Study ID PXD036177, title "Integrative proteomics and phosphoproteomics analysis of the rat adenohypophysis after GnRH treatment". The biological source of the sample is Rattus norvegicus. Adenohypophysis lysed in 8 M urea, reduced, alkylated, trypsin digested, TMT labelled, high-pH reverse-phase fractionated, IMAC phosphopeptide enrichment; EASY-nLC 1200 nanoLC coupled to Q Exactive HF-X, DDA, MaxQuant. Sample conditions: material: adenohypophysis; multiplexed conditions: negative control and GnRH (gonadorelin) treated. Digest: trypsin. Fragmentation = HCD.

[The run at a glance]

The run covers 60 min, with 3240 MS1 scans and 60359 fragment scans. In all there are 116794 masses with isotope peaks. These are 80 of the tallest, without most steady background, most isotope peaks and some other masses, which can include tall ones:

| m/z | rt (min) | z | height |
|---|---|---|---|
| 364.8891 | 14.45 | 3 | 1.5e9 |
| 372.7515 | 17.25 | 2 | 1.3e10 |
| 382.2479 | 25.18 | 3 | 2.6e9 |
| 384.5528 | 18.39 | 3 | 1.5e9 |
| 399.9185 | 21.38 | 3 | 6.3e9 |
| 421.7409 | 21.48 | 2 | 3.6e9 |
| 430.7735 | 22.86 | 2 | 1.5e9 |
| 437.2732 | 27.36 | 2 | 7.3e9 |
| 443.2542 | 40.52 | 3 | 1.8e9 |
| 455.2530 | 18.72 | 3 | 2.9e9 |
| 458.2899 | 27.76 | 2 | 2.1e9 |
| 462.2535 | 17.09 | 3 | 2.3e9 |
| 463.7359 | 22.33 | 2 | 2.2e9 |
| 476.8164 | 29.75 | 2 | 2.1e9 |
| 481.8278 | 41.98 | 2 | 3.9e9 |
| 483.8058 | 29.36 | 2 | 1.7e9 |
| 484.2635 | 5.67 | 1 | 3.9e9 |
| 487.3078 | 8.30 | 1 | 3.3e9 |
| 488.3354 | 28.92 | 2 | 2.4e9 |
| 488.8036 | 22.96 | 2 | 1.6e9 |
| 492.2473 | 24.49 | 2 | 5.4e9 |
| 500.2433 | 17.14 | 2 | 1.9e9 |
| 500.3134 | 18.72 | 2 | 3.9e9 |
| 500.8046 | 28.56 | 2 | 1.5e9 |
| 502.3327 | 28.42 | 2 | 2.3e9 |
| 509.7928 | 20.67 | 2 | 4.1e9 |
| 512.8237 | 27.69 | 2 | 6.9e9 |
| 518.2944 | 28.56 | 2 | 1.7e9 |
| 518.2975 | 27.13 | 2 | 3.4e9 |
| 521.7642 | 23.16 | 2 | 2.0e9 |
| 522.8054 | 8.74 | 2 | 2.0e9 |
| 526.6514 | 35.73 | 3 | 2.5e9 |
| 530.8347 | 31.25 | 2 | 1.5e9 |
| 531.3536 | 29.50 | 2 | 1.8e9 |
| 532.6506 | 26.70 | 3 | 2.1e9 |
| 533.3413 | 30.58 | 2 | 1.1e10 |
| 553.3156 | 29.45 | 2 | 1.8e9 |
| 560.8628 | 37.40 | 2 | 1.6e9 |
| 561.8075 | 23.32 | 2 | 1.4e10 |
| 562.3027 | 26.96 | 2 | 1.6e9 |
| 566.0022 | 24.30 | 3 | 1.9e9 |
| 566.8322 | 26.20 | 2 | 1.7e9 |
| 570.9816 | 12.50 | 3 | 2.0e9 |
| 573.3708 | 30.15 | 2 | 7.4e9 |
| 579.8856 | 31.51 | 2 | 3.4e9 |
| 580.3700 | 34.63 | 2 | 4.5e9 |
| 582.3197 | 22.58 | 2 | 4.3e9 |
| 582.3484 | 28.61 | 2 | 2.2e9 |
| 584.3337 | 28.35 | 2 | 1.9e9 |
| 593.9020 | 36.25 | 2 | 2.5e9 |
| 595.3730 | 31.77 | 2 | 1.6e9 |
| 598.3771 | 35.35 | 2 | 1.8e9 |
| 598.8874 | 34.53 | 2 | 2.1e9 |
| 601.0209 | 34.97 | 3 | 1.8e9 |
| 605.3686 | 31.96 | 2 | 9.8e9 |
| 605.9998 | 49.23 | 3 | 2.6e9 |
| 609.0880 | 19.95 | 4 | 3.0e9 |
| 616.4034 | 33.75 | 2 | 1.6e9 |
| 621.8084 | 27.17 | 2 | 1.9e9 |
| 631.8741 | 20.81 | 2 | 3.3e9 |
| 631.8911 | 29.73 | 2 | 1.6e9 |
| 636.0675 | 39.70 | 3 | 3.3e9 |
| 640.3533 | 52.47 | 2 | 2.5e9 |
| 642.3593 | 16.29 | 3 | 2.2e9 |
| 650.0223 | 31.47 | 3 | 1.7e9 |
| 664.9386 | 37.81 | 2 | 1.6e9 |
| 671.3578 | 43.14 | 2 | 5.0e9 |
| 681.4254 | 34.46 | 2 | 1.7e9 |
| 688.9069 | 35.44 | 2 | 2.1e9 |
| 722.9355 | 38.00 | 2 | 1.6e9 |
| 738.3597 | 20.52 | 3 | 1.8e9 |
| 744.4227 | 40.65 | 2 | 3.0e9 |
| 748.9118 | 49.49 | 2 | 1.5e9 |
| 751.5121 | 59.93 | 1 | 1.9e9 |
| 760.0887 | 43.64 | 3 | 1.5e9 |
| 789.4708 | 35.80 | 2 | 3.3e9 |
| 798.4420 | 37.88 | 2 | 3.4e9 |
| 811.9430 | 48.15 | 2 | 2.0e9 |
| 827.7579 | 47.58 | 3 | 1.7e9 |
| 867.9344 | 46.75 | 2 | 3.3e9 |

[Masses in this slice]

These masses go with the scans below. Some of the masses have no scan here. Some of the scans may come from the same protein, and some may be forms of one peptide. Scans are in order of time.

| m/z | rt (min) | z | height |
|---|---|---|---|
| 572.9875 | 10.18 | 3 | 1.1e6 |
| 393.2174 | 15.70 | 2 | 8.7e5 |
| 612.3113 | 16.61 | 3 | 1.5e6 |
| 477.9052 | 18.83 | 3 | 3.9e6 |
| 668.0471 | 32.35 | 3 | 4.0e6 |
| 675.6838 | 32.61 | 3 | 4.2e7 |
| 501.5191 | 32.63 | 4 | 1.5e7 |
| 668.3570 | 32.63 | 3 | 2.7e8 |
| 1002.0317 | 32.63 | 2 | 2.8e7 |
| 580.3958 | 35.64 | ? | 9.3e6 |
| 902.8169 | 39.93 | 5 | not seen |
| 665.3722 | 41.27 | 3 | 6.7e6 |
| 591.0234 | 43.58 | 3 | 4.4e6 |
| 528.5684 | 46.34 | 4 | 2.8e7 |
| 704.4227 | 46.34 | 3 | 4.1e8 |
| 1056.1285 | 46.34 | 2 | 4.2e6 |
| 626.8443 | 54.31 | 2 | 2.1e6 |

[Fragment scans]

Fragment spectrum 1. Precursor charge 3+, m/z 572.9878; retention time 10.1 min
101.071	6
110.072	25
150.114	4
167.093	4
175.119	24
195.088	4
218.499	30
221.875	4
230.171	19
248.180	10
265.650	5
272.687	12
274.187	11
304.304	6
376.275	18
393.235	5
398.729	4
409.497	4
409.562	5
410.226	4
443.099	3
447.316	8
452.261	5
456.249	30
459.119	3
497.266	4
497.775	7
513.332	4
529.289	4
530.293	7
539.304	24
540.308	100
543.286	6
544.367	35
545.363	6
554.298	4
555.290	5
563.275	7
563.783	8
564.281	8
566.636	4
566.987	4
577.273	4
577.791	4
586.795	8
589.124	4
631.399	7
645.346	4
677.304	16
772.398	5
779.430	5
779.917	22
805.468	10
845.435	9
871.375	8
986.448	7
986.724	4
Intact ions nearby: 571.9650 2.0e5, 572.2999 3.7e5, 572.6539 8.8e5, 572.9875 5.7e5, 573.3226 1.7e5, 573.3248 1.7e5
Fragment assignments: y1 +K(tmt) = 376.275; y2 +A = 447.316; y3 +P = 544.367; y3^2 = 272.687; y4 +S = 631.399; y6 +SS = 805.468; b5^2 = 398.729; b6^2 +D = 456.249; b8^2 +SS = 543.286; b9^2 +S = 586.795; b5-NH3 = 779.430; b9-H2O^2 = 577.791; precursor-NH3^3 = 566.987; immonium Q = 101.071; whole tag = 230.171
Likeliest peptide: (tmt)-RPGQQDSSSPAK(tmt) selected as M+1 99%
From: non-specific serine/threonine protein kinase (Wnk2, A0A0G2KAS8)

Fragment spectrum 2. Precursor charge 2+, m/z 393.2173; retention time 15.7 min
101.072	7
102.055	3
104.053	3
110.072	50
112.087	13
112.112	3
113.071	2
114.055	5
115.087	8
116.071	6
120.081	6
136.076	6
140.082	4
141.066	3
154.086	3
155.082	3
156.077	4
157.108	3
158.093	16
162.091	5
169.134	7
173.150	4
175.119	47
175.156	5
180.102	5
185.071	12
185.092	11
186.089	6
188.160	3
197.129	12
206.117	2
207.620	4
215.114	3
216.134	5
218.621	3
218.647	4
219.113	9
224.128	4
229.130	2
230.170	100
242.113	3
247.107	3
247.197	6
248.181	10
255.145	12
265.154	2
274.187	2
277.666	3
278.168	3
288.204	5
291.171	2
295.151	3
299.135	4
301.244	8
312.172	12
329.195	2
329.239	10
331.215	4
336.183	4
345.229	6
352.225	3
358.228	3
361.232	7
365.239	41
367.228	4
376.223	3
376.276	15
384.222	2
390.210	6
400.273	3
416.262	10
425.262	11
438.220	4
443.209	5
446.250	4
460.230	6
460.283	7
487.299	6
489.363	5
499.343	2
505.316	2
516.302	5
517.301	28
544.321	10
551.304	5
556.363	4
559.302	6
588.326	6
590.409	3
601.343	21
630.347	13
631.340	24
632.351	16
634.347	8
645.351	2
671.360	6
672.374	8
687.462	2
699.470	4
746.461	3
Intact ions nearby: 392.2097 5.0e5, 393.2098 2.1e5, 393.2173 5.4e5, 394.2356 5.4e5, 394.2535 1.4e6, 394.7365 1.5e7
Fragment assignments: y1 +R = 175.119; y2 +L = 288.204; y3 +G = 345.229; y4 +A = 416.262; y5 +A = 487.299; y6 +G = 544.321; y7 +G = 601.343; y8 +A = 672.374; b1 +(ac)-A = 114.055; b2 +A = 185.092; b3 +G = 242.113; b4 +G = 299.135; y1-H2O = 157.108; y1-NH3 = 158.093; immonium R-NH3 = 112.087
Likeliest peptide: (ac)-AAGGAAGLR 99%
From: Elongation factor for RNA polymerase II 2 (Ell2, A0ABK0LCT4)

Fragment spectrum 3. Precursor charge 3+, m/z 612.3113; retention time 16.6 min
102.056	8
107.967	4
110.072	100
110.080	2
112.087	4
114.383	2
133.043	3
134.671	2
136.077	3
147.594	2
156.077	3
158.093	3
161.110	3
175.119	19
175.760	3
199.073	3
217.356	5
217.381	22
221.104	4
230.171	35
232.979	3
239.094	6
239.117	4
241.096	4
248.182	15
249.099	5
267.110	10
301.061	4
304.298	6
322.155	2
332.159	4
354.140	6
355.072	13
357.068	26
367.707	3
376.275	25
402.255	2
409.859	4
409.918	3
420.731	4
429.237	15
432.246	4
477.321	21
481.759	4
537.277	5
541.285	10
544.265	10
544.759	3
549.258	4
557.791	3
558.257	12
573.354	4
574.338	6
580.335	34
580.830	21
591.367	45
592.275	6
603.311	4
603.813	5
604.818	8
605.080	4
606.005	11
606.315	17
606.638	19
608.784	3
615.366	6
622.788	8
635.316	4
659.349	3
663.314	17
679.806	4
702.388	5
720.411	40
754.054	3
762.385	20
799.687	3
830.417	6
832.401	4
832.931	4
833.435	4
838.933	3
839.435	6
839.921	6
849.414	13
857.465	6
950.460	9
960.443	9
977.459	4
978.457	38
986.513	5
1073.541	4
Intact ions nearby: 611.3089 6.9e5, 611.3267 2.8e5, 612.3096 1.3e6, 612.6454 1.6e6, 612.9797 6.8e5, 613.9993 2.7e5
Fragment assignments: y1 +K(tmt) = 376.275; y2 +T = 477.321; y3 +N = 591.367; y4 +E = 720.411; y5 +H = 857.465; y5^2 = 429.237; y6 +E = 986.513; y7 +S = 1073.541; y7^2 = 537.277; b1 +(tmt)-W(ox) = 432.246; b2 +C(cam) = 592.275; b3 +A = 663.314; b4 +V = 762.385; b5 +S = 849.414; b6 +E = 978.457; b7^2 +H = 558.257; b8^2 +E = 622.788; b9^2 +N = 679.806; y3-H2O = 573.354; y3-NH3 = 574.338; y4-H2O = 702.388; y5-NH3^2 = 420.731; b6-H2O = 960.443; b7-H2O^2 = 549.258; a3 = 635.316; a6 = 950.460; precursor-H2O^3 = 606.315; precursor-NH3^3 = 606.638; internal EH-H2O = 249.099; internal EH = 267.110; internal SEH = 354.140; immonium E = 102.056; immonium H = 110.072; immonium C(cam) = 133.043; whole tag = 230.171
Likeliest peptide: (tmt)-W(ox)C(cam)AVSEHENTK(tmt) 90%
From: Serotransferrin (Tf, P12346)

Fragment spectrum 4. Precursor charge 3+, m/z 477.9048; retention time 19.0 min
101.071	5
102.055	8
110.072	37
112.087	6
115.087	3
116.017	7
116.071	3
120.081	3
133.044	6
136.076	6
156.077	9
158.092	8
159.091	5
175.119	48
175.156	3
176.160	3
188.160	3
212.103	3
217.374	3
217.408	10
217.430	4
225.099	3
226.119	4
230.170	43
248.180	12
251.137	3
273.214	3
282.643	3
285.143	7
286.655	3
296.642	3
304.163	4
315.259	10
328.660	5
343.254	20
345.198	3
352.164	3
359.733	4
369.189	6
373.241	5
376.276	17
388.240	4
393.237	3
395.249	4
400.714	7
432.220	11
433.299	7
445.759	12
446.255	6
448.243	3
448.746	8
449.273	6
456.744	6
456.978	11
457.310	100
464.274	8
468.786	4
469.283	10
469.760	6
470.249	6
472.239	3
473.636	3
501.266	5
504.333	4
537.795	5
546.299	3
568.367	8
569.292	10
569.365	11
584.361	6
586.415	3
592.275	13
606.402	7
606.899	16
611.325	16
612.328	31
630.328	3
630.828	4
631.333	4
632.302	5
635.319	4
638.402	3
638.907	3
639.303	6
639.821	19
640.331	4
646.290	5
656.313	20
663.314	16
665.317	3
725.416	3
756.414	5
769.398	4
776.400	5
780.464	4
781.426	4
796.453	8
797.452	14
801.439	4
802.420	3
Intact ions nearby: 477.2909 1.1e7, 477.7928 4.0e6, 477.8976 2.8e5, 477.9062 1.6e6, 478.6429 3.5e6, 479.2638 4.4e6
Fragment assignments: y1 +R = 175.119; y2 +E = 304.163; y3 +Q = 432.220; y4^2 +H = 285.143; y5 +S = 656.313; y5^2 = 328.660; y6 +L = 769.398; b2 +(tmt)-W(ox)C(cam) = 592.275; b3 +A = 663.314; b4 +L = 776.400; y1-NH3 = 158.092; a3 = 635.319; immonium Q = 101.071; immonium E = 102.055; immonium H = 110.072; immonium R-NH3 = 112.087; immonium C(cam) = 133.044; immonium W = 159.091; whole tag = 230.170
Likeliest peptide: (tmt)-W(ox)C(cam)ALSHQER 90%
From: Serotransferrin (Tf, P12346)

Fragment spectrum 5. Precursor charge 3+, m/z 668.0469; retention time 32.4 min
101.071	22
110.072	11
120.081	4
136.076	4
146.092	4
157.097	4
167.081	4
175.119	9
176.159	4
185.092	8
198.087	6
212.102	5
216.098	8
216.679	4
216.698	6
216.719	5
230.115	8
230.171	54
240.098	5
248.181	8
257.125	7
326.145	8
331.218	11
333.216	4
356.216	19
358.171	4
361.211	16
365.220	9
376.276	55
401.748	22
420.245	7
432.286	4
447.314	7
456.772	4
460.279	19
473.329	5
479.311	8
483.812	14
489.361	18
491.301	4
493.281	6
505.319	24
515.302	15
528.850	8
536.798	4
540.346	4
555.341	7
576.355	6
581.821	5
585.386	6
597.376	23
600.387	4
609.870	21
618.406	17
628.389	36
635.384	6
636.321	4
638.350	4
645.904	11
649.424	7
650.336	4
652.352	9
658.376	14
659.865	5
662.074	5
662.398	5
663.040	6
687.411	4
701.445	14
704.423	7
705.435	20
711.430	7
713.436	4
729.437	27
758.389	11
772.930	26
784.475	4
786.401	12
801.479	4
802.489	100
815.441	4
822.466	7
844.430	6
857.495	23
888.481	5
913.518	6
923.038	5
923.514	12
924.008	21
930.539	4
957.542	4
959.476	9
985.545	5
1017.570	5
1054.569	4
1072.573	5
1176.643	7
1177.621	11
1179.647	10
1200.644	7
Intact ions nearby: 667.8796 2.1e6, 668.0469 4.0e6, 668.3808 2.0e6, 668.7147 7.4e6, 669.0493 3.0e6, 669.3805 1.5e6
Fragment assignments: y1 +K(tmt) = 376.276; y2 +E = 505.319; y3 +L = 618.406; y4 +S = 705.435; y5 +P = 802.489; y5^2 = 401.748; y6 +Q = 930.539; y7 +S = 1017.570; b1 +(tmt)-T = 331.218; b3 +PS = 515.302; b4 +L = 628.389; b5 +T = 729.437; b6 +Q = 857.495; b7 +Q = 985.545; b8 +S = 1072.573; b9 +Q = 1200.644; y3-H2O = 600.387; y5-H2O = 784.475; y6-NH3 = 913.518; y6-H2O^2 = 456.772; b5-H2O = 711.430; b8-H2O = 1054.569; a5 = 701.445; internal TQQ = 358.171; immonium Q = 101.071; whole tag = 230.171
Likeliest peptide: (tmt)-TPSLTQQSQPSLEK(tmt) 99%
From: non-specific serine/threonine protein kinase (Wnk2, A0A0G2KAS8)

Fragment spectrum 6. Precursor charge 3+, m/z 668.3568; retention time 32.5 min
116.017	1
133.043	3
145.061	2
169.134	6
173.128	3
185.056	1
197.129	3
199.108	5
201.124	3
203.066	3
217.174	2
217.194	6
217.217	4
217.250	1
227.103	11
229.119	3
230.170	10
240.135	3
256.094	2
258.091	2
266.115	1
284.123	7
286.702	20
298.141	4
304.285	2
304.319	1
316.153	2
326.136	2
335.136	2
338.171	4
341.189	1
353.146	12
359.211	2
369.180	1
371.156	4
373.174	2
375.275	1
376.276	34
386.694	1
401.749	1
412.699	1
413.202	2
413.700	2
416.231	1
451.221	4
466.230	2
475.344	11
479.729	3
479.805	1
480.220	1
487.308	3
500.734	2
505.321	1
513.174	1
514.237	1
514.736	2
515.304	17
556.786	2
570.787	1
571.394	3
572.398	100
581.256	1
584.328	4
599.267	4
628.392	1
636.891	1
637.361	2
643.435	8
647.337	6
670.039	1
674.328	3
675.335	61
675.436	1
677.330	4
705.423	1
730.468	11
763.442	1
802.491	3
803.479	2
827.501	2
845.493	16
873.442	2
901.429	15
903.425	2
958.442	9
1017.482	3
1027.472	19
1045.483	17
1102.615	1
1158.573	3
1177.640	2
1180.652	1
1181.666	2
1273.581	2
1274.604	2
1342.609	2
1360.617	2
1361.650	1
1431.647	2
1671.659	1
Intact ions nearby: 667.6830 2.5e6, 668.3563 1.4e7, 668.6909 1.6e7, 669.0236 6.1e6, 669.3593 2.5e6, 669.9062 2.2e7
Fragment assignments: y1 +K(tmt) = 376.276; y2 +V = 475.344; y3 +P = 572.398; y3^2 = 286.702; y4 +A = 643.435; y5 +S = 730.468; y6 +D = 845.493; b1 +(tmt)-E = 359.211; b2 +G = 416.231; b3 +V = 515.304; b4 +C(cam) = 675.335; b6 +PE = 901.429; b7 +G = 958.442; b8 +S = 1045.483; b9 +I = 1158.573; b10 +D = 1273.581; b11 +S = 1360.617; b12 +A = 1431.647; b8-H2O = 1027.472; b11-H2O = 1342.609; a3 = 487.308; a4 = 647.337; a8 = 1017.482; internal GS = 145.061; internal PV-CO = 169.134; internal SI-CO = 173.128; internal DS-H2O = 185.056; internal PV = 197.129; internal PE-CO = 199.108; internal SI = 201.124; internal DS = 203.066; internal PE = 227.103; internal ID = 229.119; internal C(cam)P = 258.091; internal PEG-H2O = 266.115; internal PEG = 284.123; internal SID-H2O = 298.141; internal SID = 316.153; internal PEGS = 371.156; internal GSID = 373.174; internal PEGSID = 599.267; immonium C(cam) = 133.043; whole tag = 230.170
Likeliest peptide: (tmt)-EGVC(cam)PEGSIDSAPVK(tmt) 99%
From: Serotransferrin (Tf, P12346)

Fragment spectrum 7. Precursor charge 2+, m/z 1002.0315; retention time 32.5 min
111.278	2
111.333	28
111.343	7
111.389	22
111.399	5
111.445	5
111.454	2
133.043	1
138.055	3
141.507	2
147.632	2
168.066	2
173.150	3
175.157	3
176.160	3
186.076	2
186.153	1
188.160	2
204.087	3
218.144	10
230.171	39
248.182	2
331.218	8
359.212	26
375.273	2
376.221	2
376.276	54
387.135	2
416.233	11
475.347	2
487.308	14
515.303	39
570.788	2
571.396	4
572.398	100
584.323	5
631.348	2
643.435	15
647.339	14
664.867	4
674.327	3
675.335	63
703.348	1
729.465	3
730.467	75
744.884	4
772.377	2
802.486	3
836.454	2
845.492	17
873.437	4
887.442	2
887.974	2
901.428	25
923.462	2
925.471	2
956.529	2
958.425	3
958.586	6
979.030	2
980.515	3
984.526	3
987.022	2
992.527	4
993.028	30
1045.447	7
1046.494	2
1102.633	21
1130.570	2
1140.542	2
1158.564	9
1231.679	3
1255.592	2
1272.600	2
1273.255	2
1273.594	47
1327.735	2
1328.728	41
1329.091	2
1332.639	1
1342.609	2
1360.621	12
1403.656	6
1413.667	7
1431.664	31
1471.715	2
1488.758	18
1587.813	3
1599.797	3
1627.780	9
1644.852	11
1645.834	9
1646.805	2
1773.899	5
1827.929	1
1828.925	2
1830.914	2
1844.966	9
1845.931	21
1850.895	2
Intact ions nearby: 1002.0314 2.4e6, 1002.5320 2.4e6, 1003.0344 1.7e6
The same neutral mass as scan 6, in a different charge state and at about the same time. Recurring here: that scan's b11, b12, y1, y2, y3, y4, y5 and y6.
Fragment assignments: y1 +K(tmt) = 376.276; y2 +V = 475.347; y3 +P = 572.398; y4 +A = 643.435; y5 +S = 730.467; y6 +D = 845.492; y7 +I = 958.586; y9 +GS = 1102.633; y10 +E = 1231.679; y11 +P = 1328.728; y11^2 = 664.867; y12 +C(cam) = 1488.758; y12^2 = 744.884; y13 +V = 1587.813; y14 +G = 1644.852; b1 +(tmt)-E = 359.212; b2 +G = 416.233; b3 +V = 515.303; b4 +C(cam) = 675.335; b5 +P = 772.377; b6 +E = 901.428; b9 +GSI = 1158.564; b10 +D = 1273.594; b11 +S = 1360.621; b12 +A = 1431.664; b14 +PV = 1627.780; y12-NH3 = 1471.715; b10-H2O = 1255.592; b11-H2O = 1342.609; b12-H2O = 1413.667; a1 = 331.218; a3 = 487.308; a4 = 647.339; a6 = 873.437; a9 = 1130.570; a11 = 1332.639; a14 = 1599.797; precursor-H2O^2 = 993.028; internal C(cam)PE = 387.135; immonium C(cam) = 133.043; whole tag = 230.171
Likeliest peptide: (tmt)-EGVC(cam)PEGSIDSAPVK(tmt) 99%
From: Serotransferrin (Tf, P12346)

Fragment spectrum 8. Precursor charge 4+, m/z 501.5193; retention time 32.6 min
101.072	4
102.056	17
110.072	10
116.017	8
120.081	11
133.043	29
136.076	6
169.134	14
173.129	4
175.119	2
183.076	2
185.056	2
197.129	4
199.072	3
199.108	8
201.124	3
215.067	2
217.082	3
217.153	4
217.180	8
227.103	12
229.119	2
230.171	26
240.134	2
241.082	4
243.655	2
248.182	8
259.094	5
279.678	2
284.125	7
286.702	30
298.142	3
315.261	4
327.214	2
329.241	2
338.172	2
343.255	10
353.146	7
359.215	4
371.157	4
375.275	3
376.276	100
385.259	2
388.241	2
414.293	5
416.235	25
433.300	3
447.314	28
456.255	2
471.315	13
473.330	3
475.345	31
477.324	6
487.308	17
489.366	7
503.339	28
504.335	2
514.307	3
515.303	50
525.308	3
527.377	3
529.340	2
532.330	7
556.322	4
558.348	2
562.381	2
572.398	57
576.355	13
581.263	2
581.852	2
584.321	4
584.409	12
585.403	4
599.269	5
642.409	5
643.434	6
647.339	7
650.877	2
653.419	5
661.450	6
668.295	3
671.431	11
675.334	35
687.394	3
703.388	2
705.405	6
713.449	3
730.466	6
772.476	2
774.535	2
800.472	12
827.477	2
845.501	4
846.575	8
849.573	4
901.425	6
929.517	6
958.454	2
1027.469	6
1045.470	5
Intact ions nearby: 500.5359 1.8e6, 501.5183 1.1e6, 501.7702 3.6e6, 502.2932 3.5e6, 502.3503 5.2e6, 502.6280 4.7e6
Same neutral mass as scan 7, at another charge and at about the same time. Recurring here: scan 7's b4, b6, y1, y2, y3, y4, y5 and y6.
Fragment assignments: y1 +K(tmt) = 376.276; y2 +V = 475.345; y3 +P = 572.398; y3^2 = 286.702; y4 +A = 643.434; y5 +S = 730.466; y6 +D = 845.501; b1 +(tmt)-E = 359.215; b2 +G = 416.235; b3 +V = 515.303; b4 +C(cam) = 675.334; b6 +PE = 901.425; b7 +G = 958.454; y6-H2O = 827.477; y8-H2O^2 = 514.307; b8-H2O = 1027.469; a2 = 388.241; a3 = 487.308; a4 = 647.339; internal PV-CO = 169.134; internal SI-CO = 173.129; internal PV = 197.129; internal PE-CO = 199.108; internal SI = 201.124; internal PE = 227.103; internal ID = 229.119; internal PEG = 284.125; internal PEGS = 371.157; internal PEGSID = 599.269; immonium E = 102.056; immonium C(cam) = 133.043; whole tag = 230.171
Likeliest peptide: (tmt)-EGVC(cam)PEGSIDSAPVK(tmt) 99%
From: Serotransferrin (Tf, P12346)
Looks chimeric with: (tmt)-LQLSEEEAK(tmt), 3+, precursor 502.29. Ions: y2 = 447.314; b2 = 471.315; y3 = 576.355; b4 = 671.431; b5 = 800.472; b6 = 929.517

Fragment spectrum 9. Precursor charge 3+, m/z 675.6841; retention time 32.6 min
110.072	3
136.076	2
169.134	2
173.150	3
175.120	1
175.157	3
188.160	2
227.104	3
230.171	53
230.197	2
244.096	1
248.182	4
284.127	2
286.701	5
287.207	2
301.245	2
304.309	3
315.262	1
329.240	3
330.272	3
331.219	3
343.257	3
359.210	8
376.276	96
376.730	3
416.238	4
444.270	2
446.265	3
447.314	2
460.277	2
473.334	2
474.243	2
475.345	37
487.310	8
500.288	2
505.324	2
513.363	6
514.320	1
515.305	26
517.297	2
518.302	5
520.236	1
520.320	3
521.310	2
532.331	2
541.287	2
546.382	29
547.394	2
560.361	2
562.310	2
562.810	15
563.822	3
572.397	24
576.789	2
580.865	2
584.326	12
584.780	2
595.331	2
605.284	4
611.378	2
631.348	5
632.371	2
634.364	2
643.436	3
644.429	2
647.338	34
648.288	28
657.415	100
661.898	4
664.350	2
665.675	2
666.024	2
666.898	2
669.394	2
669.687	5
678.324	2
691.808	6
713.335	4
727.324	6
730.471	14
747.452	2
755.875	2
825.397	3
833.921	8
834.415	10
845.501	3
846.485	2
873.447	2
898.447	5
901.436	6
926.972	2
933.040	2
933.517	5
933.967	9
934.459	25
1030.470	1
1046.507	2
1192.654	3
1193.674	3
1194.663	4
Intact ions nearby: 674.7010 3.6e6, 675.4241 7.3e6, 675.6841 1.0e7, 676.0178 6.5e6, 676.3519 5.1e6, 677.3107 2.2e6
Against scan 6, the neutral mass is about 21.98 Da heavier. The peaks in common include scan 6's b3, b6, y1, y2, y3, y3^2, y4 and y5.
Fragment assignments: y1 +K(tmt) = 376.276; y2 +V = 475.345; y3 +P = 572.397; y3^2 = 286.701; y4 +A = 643.436; y5 +S = 730.471; y9^2 = 562.810; y12^2 +C(cam)PE = 755.875; y14^2 +GV = 833.921; b1 +(tmt)-E = 359.210; b2 +G = 416.238; b3 +V = 515.305; b6 +C(cam)PE = 901.436; y14-NH3^2 = 825.397; a1 = 331.219; a3 = 487.310; precursor-H2O^3 = 669.687; internal PEG = 284.127; whole tag = 230.171; y14^2 13C = 834.415
Likeliest peptide: (tmt)-EGVC(cam)PEGSIDSAPVK(tmt) plus a sodium ion in place of a proton (+21.982 Da), site not determined 90%
From: Serotransferrin (Tf, P12346)

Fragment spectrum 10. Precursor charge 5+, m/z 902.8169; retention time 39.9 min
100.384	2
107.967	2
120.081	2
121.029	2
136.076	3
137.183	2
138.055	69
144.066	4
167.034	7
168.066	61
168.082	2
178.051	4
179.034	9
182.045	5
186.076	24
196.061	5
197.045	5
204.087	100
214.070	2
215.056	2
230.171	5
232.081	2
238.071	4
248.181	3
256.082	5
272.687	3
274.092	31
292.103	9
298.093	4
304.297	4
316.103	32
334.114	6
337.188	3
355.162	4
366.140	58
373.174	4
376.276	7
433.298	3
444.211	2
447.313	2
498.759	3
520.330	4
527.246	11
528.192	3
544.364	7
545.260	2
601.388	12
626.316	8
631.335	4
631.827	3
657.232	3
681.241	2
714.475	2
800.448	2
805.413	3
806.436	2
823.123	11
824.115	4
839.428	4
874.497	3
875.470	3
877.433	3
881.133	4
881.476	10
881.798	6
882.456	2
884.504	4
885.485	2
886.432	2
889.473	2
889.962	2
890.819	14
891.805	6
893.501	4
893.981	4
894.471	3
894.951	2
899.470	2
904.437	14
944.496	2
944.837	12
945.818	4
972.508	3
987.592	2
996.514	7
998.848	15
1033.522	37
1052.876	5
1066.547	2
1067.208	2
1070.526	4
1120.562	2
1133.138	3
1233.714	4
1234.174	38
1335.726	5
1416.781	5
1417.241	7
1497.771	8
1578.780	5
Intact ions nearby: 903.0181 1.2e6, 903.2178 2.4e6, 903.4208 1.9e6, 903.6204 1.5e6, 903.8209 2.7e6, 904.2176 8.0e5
Fragment assignments: y1 +K(tmt) = 376.276; y2 +A = 447.313; y3 +P = 544.364; y3^2 = 272.687; y4 +G = 601.388; y5 +I = 714.475; y6 +C(cam) = 874.497; y7 +L = 987.592; y9^2 +C(cam)D = 631.827; y13^2 = 839.428; HexNAc fragment = 138.055; HexNAc fragment = 144.066; HexNAc-2H2O = 168.066; HexNAc-H2O = 186.076; HexNAc = 204.087; NeuAc-H2O = 274.092; NeuAc = 292.103; HexHexNAc = 366.140; Hex2HexNAc = 528.192; HexHexNAcNeuAc = 657.232; Y1^3 = 823.123; Y2^3 = 890.819; Y3^3 = 944.837; Y4^3 = 998.848; Y5^3 = 1052.876; Y1^2 = 1234.174; Y2^2 = 1335.726; Y4^2 = 1497.771; Y5^2 = 1578.780; whole tag = 230.171
Likeliest peptide: (tmt)-K(tmt)N(HexNAc5Hex4NeuAc2)STLC(cam)DLC(cam)IGPAK(tmt) 90%
From: Serotransferrin (Tf, P12346)

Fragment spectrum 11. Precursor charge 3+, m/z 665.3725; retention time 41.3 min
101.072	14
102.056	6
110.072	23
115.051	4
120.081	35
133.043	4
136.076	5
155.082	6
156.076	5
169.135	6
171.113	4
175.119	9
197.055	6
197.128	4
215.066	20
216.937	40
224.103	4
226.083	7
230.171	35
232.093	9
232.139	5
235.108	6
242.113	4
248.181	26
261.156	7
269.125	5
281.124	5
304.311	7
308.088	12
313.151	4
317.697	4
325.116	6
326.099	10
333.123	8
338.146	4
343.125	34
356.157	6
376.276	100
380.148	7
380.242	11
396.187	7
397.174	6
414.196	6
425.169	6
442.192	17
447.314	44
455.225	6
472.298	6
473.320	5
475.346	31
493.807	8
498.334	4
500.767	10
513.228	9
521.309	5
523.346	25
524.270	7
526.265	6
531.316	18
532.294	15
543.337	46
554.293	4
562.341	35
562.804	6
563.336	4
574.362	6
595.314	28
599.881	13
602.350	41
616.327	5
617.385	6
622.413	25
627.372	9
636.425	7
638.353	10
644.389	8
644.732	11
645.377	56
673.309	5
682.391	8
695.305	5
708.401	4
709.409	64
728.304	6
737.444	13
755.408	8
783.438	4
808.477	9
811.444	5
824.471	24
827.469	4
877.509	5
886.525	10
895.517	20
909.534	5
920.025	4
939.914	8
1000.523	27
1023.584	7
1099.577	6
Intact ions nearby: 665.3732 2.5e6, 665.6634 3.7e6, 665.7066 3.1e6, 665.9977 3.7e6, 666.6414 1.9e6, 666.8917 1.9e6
Fragment assignments: y1 +K(tmt) = 376.276; y2 +V = 475.346; y3 +F = 622.413; y4 +D = 737.444; y5 +S = 824.471; y6 +A = 895.517; b3 +(tmt)-QSS = 532.294; b4 +L = 645.377; b9 = 1000.523; b10 +V = 1099.577; y6-H2O = 877.509; b4-H2O = 627.372; a4 = 617.385; internal PGS-H2O = 224.103; internal PGS = 242.113; internal PGSGG = 356.157; internal PGSGGV = 455.225; immonium Q = 101.072; immonium F = 120.081; whole tag = 230.171
Likeliest peptide: (tmt)-QSSLPGSGGVASDFVK(tmt) 99%
From: non-specific serine/threonine protein kinase (Wnk2, A0A0G2KAS8)

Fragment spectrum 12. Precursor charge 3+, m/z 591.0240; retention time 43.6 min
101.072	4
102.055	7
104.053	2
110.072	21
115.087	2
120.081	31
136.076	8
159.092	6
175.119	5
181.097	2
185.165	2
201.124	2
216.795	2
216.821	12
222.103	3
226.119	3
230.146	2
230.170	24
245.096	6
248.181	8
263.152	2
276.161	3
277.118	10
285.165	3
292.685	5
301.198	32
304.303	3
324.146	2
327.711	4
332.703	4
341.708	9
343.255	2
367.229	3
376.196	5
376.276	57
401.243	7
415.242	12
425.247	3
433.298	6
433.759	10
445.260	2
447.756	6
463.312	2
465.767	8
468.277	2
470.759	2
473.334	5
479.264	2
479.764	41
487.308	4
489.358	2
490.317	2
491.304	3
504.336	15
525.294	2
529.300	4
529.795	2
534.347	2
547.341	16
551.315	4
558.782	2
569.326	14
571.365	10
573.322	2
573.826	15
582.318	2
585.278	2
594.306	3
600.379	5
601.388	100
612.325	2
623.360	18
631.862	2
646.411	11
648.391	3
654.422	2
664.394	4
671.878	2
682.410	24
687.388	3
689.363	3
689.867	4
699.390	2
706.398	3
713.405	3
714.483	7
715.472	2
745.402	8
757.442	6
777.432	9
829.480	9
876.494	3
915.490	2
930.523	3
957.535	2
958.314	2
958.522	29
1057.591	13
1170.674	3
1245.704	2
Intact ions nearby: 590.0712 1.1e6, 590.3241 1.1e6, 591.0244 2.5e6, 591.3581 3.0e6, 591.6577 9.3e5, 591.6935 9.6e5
Fragment assignments: y1 +K(tmt) = 376.276; y2 +Q = 504.336; y3 +P = 601.388; y3^2 = 301.198; b1 +(tmt)-H = 367.229; b2 +T = 468.277; b3 +T = 569.326; b3^2 = 285.165; b4 +I = 682.410; b4^2 = 341.708; b5 +F = 829.480; b5^2 = 415.242; b6 +E = 958.522; b6^2 = 479.764; b7 +V = 1057.591; b7^2 = 529.300; b8 +L = 1170.674; y2-NH3 = 487.308; y3-NH3^2 = 292.685; b3-H2O = 551.315; b3-H2O^2 = 276.161; b4-H2O = 664.394; b4-H2O^2 = 332.703; b6-H2O^2 = 470.759; a6 = 930.523; internal PQ = 226.119; internal FE = 277.118; immonium Q = 101.072; immonium E = 102.055; immonium H = 110.072; immonium F = 120.081; whole tag = 230.170
Likeliest peptide: (tmt)-HTTIFEVLPQK(tmt) 99%
From: Serotransferrin (Tf, P12346)

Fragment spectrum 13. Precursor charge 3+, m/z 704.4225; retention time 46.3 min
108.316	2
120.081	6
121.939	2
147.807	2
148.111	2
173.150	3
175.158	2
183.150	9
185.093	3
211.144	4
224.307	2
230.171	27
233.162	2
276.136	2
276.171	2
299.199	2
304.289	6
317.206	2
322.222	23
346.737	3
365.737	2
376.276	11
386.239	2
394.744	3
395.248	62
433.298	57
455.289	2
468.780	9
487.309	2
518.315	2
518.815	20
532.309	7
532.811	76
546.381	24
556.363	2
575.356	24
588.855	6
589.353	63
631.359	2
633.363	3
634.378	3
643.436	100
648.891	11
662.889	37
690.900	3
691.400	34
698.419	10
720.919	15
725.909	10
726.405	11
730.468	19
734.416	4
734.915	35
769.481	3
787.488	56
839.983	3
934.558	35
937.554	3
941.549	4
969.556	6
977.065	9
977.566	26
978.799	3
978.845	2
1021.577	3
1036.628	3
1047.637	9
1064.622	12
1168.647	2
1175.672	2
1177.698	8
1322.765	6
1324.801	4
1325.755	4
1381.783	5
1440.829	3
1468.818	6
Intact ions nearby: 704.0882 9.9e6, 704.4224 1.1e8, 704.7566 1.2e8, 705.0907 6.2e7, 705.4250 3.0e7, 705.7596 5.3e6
Fragment assignments: y1 +K(tmt) = 376.276; y2 +G = 433.298; y3 +L = 546.381; y4 +P = 643.436; y4^2 = 322.222; y5 +S = 730.468; y5^2 = 365.737; y6 +G = 787.488; y7 +F = 934.558; y8 +L = 1047.637; y10 +FQ = 1322.765; b1 +(tmt)-S = 317.206; b3^2 +K(tmt)D = 395.248; b4^2 +F = 468.780; b5 +Q = 1064.622; b5^2 = 532.811; b6 +L = 1177.698; b6^2 = 589.353; b7^2 +F = 662.889; b8 +G = 1381.783; b8^2 = 691.400; b9 +S = 1468.818; b9^2 = 734.915; b11^2 +PL = 839.983; y6-H2O = 769.481; b3-H2O^2 = 386.239; b9-H2O^2 = 725.909; b9-NH3^2 = 726.405; a9 = 1440.829; precursor-H2O^3 = 698.419; internal PL-CO = 183.150; internal SP = 185.093; internal PL = 211.144; internal FQ = 276.136; immonium F = 120.081; whole tag = 230.171
Likeliest peptide: (tmt)-SK(tmt)DFQLFGSPLGK(tmt) 99%
From: Serotransferrin (Tf, P12346)

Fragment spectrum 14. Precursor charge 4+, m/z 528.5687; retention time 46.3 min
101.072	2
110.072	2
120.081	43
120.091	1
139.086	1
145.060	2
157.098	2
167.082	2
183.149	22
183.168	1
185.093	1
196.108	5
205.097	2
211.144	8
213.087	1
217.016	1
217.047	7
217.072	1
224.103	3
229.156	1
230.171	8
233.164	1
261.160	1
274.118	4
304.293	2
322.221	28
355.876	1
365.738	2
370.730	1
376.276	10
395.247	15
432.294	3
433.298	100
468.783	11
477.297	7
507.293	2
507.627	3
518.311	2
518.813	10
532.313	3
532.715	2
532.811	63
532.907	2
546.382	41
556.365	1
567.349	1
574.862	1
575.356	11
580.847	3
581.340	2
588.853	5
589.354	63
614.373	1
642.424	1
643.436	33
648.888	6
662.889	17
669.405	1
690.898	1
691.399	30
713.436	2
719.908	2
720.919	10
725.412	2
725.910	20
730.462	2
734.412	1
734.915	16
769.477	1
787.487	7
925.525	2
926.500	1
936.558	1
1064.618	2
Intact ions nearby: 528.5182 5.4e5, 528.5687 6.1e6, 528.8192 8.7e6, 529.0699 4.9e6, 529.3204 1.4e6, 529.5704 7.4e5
The same neutral mass as scan 13, at another charge and at about the same time. Recurring here: that scan's y1, y2, y3, y4, y4^2, y5, y5^2 and y6.
Fragment assignments: y1 +K(tmt) = 376.276; y2 +G = 433.298; y3 +L = 546.382; y4 +P = 643.436; y4^2 = 322.221; y5 +S = 730.462; y5^2 = 365.738; y6 +G = 787.487; b3^2 +(tmt)-SK(tmt)D = 395.247; b4 +F = 936.558; b4^2 = 468.783; b5 +Q = 1064.618; b5^2 = 532.811; b6^2 +L = 589.354; b7^2 +F = 662.889; b8^2 +G = 691.399; b9^2 +S = 734.915; y5-NH3 = 713.436; y6-H2O = 769.477; b9-H2O^2 = 725.910; internal GS = 145.060; internal SP-CO = 157.098; internal SP-H2O = 167.082; internal PL-CO = 183.149; internal SP = 185.093; internal FG = 205.097; internal PL = 211.144; internal LF-CO = 233.164; internal LF = 261.160; immonium Q = 101.072; immonium F = 120.081; whole tag = 230.171
Likeliest peptide: (tmt)-SK(tmt)DFQLFGSPLGK(tmt) 99%
From: Serotransferrin (Tf, P12346)

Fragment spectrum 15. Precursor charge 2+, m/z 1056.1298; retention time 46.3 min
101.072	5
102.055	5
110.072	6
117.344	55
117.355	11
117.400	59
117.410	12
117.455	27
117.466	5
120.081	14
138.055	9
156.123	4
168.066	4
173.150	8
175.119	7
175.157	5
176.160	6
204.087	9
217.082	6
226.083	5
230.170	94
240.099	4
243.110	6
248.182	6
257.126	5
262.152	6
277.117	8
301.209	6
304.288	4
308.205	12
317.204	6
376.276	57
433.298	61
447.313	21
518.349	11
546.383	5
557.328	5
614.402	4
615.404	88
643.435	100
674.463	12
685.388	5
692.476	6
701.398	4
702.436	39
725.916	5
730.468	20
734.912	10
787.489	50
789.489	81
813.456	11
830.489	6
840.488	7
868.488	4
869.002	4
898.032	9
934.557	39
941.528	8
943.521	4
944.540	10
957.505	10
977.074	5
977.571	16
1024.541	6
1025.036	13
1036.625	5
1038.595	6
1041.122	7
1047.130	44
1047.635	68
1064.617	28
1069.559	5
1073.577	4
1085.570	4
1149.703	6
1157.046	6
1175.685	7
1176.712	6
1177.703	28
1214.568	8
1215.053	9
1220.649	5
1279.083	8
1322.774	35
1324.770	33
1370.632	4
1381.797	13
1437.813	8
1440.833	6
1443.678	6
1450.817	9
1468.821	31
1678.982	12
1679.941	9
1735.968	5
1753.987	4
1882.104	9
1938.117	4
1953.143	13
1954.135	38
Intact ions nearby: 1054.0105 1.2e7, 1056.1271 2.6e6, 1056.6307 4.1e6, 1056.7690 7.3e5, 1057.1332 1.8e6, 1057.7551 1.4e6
The same neutral mass as scan 13, in a different charge state and at about the same time. Shared peaks include that scan's y2, y3, y4, y5, y6, y7, y8 and y10.
Fragment assignments: y1 +K(tmt) = 376.276; y2 +G = 433.298; y3 +L = 546.383; y4 +P = 643.435; y5 +S = 730.468; y6 +G = 787.489; y7 +F = 934.557; y8 +L = 1047.635; y10 +FQ = 1322.774; y11 +D = 1437.813; y12^2 +K(tmt) = 898.032; b1 +(tmt)-S = 317.204; b2 +K(tmt) = 674.463; b3 +D = 789.489; b5 +FQ = 1064.617; b6 +L = 1177.703; b7 +F = 1324.770; b8 +G = 1381.797; b9 +S = 1468.821; b9^2 = 734.912; b12 +PLG = 1735.968; b12^2 = 868.488; b9-H2O = 1450.817; b9-H2O^2 = 725.916; a5 = 1036.625; a6 = 1149.703; a9 = 1440.833; precursor-H2O^2 = 1047.130; immonium Q = 101.072; immonium F = 120.081; whole tag = 230.170
Likeliest peptide: (tmt)-SK(tmt)DFQLFGSPLGK(tmt) 99%
From: Serotransferrin (Tf, P12346)

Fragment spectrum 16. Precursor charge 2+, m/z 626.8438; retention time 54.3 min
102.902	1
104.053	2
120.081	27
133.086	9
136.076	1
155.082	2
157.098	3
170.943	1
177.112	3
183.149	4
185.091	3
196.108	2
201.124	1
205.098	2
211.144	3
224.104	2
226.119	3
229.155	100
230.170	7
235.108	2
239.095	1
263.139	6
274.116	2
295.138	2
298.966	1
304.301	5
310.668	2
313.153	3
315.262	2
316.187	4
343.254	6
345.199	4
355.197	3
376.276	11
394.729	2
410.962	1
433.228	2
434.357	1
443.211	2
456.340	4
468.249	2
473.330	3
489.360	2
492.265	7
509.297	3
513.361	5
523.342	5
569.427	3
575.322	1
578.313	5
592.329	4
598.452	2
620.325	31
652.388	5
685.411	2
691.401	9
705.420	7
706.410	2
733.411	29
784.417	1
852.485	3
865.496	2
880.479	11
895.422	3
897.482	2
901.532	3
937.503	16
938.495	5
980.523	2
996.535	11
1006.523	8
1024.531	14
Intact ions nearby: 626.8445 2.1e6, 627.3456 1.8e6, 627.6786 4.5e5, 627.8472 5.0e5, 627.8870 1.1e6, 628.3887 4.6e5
Fragment assignments: y2 +PL = 229.155; y3 +S = 316.187; b1 +(tmt)-D = 345.199; b2 +F = 492.265; b3 +Q = 620.325; b4 +L = 733.411; b5 +F = 880.479; b6 +G = 937.503; b7 +S = 1024.531; y2-H2O = 211.144; y4-H2O = 355.197; b7-H2O = 1006.523; a3 = 592.329; a4 = 705.420; a5 = 852.485; a7 = 996.535; internal SP-CO = 157.098; internal SP = 185.091; internal FG = 205.098; immonium F = 120.081; whole tag = 230.170
Likeliest peptide: (tmt)-DFQLFGSPL 99%
From: Serotransferrin (Tf, P12346)

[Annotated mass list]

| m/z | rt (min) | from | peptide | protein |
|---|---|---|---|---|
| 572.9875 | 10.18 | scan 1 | (tmt)-RPGQQDSSSPAK(tmt) selected as M+1 | Wnk2 |
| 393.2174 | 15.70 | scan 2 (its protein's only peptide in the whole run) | (ac)-AAGGAAGLR | Ell2 (rests on one peptide) |
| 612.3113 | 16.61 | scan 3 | (tmt)-W(ox)C(cam)AVSEHENTK(tmt) | Tf |
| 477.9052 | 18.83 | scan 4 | (tmt)-W(ox)C(cam)ALSHQER | Tf |
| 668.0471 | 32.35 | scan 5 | (tmt)-TPSLTQQSQPSLEK(tmt) | Wnk2 |
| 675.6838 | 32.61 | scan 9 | (tmt)-EGVC(cam)PEGSIDSAPVK(tmt) with a sodium ion in place of a proton (+21.982 Da); the site is not settled | Tf |
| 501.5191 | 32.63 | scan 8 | (tmt)-EGVC(cam)PEGSIDSAPVK(tmt) | Tf |
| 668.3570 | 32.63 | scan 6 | (tmt)-EGVC(cam)PEGSIDSAPVK(tmt) | Tf |
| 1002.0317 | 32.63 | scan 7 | (tmt)-EGVC(cam)PEGSIDSAPVK(tmt) | Tf |
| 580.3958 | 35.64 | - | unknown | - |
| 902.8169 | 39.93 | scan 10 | (tmt)-K(tmt)N(HexNAc5Hex4NeuAc2)STLC(cam)DLC(cam)IGPAK(tmt) | Tf |
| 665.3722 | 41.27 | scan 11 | (tmt)-QSSLPGSGGVASDFVK(tmt) | Wnk2 |
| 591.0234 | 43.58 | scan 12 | (tmt)-HTTIFEVLPQK(tmt) | Tf |
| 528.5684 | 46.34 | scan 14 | (tmt)-SK(tmt)DFQLFGSPLGK(tmt) | Tf |
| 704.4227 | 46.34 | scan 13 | (tmt)-SK(tmt)DFQLFGSPLGK(tmt) | Tf |
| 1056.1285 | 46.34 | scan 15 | (tmt)-SK(tmt)DFQLFGSPLGK(tmt) | Tf |
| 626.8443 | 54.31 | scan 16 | (tmt)-DFQLFGSPL | Tf |

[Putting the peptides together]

- Scans 1, 5 and 11: 3 peptides of non-specific serine/threonine protein kinase (Wnk2, A0A0G2KAS8). These scans cover residues 1560-1573, 1681-1692 and 1772-1787 of its 2153 residues.
- Scans 3, 4, 6, 7, 8, 9, 10, 12, 13, 14, 15 and 16: 7 peptides of Serotransferrin (Tf, P12346). These scans cover residues 27-37, 226-236, 298-310, 347-370 and 511-524 of its 698 residues.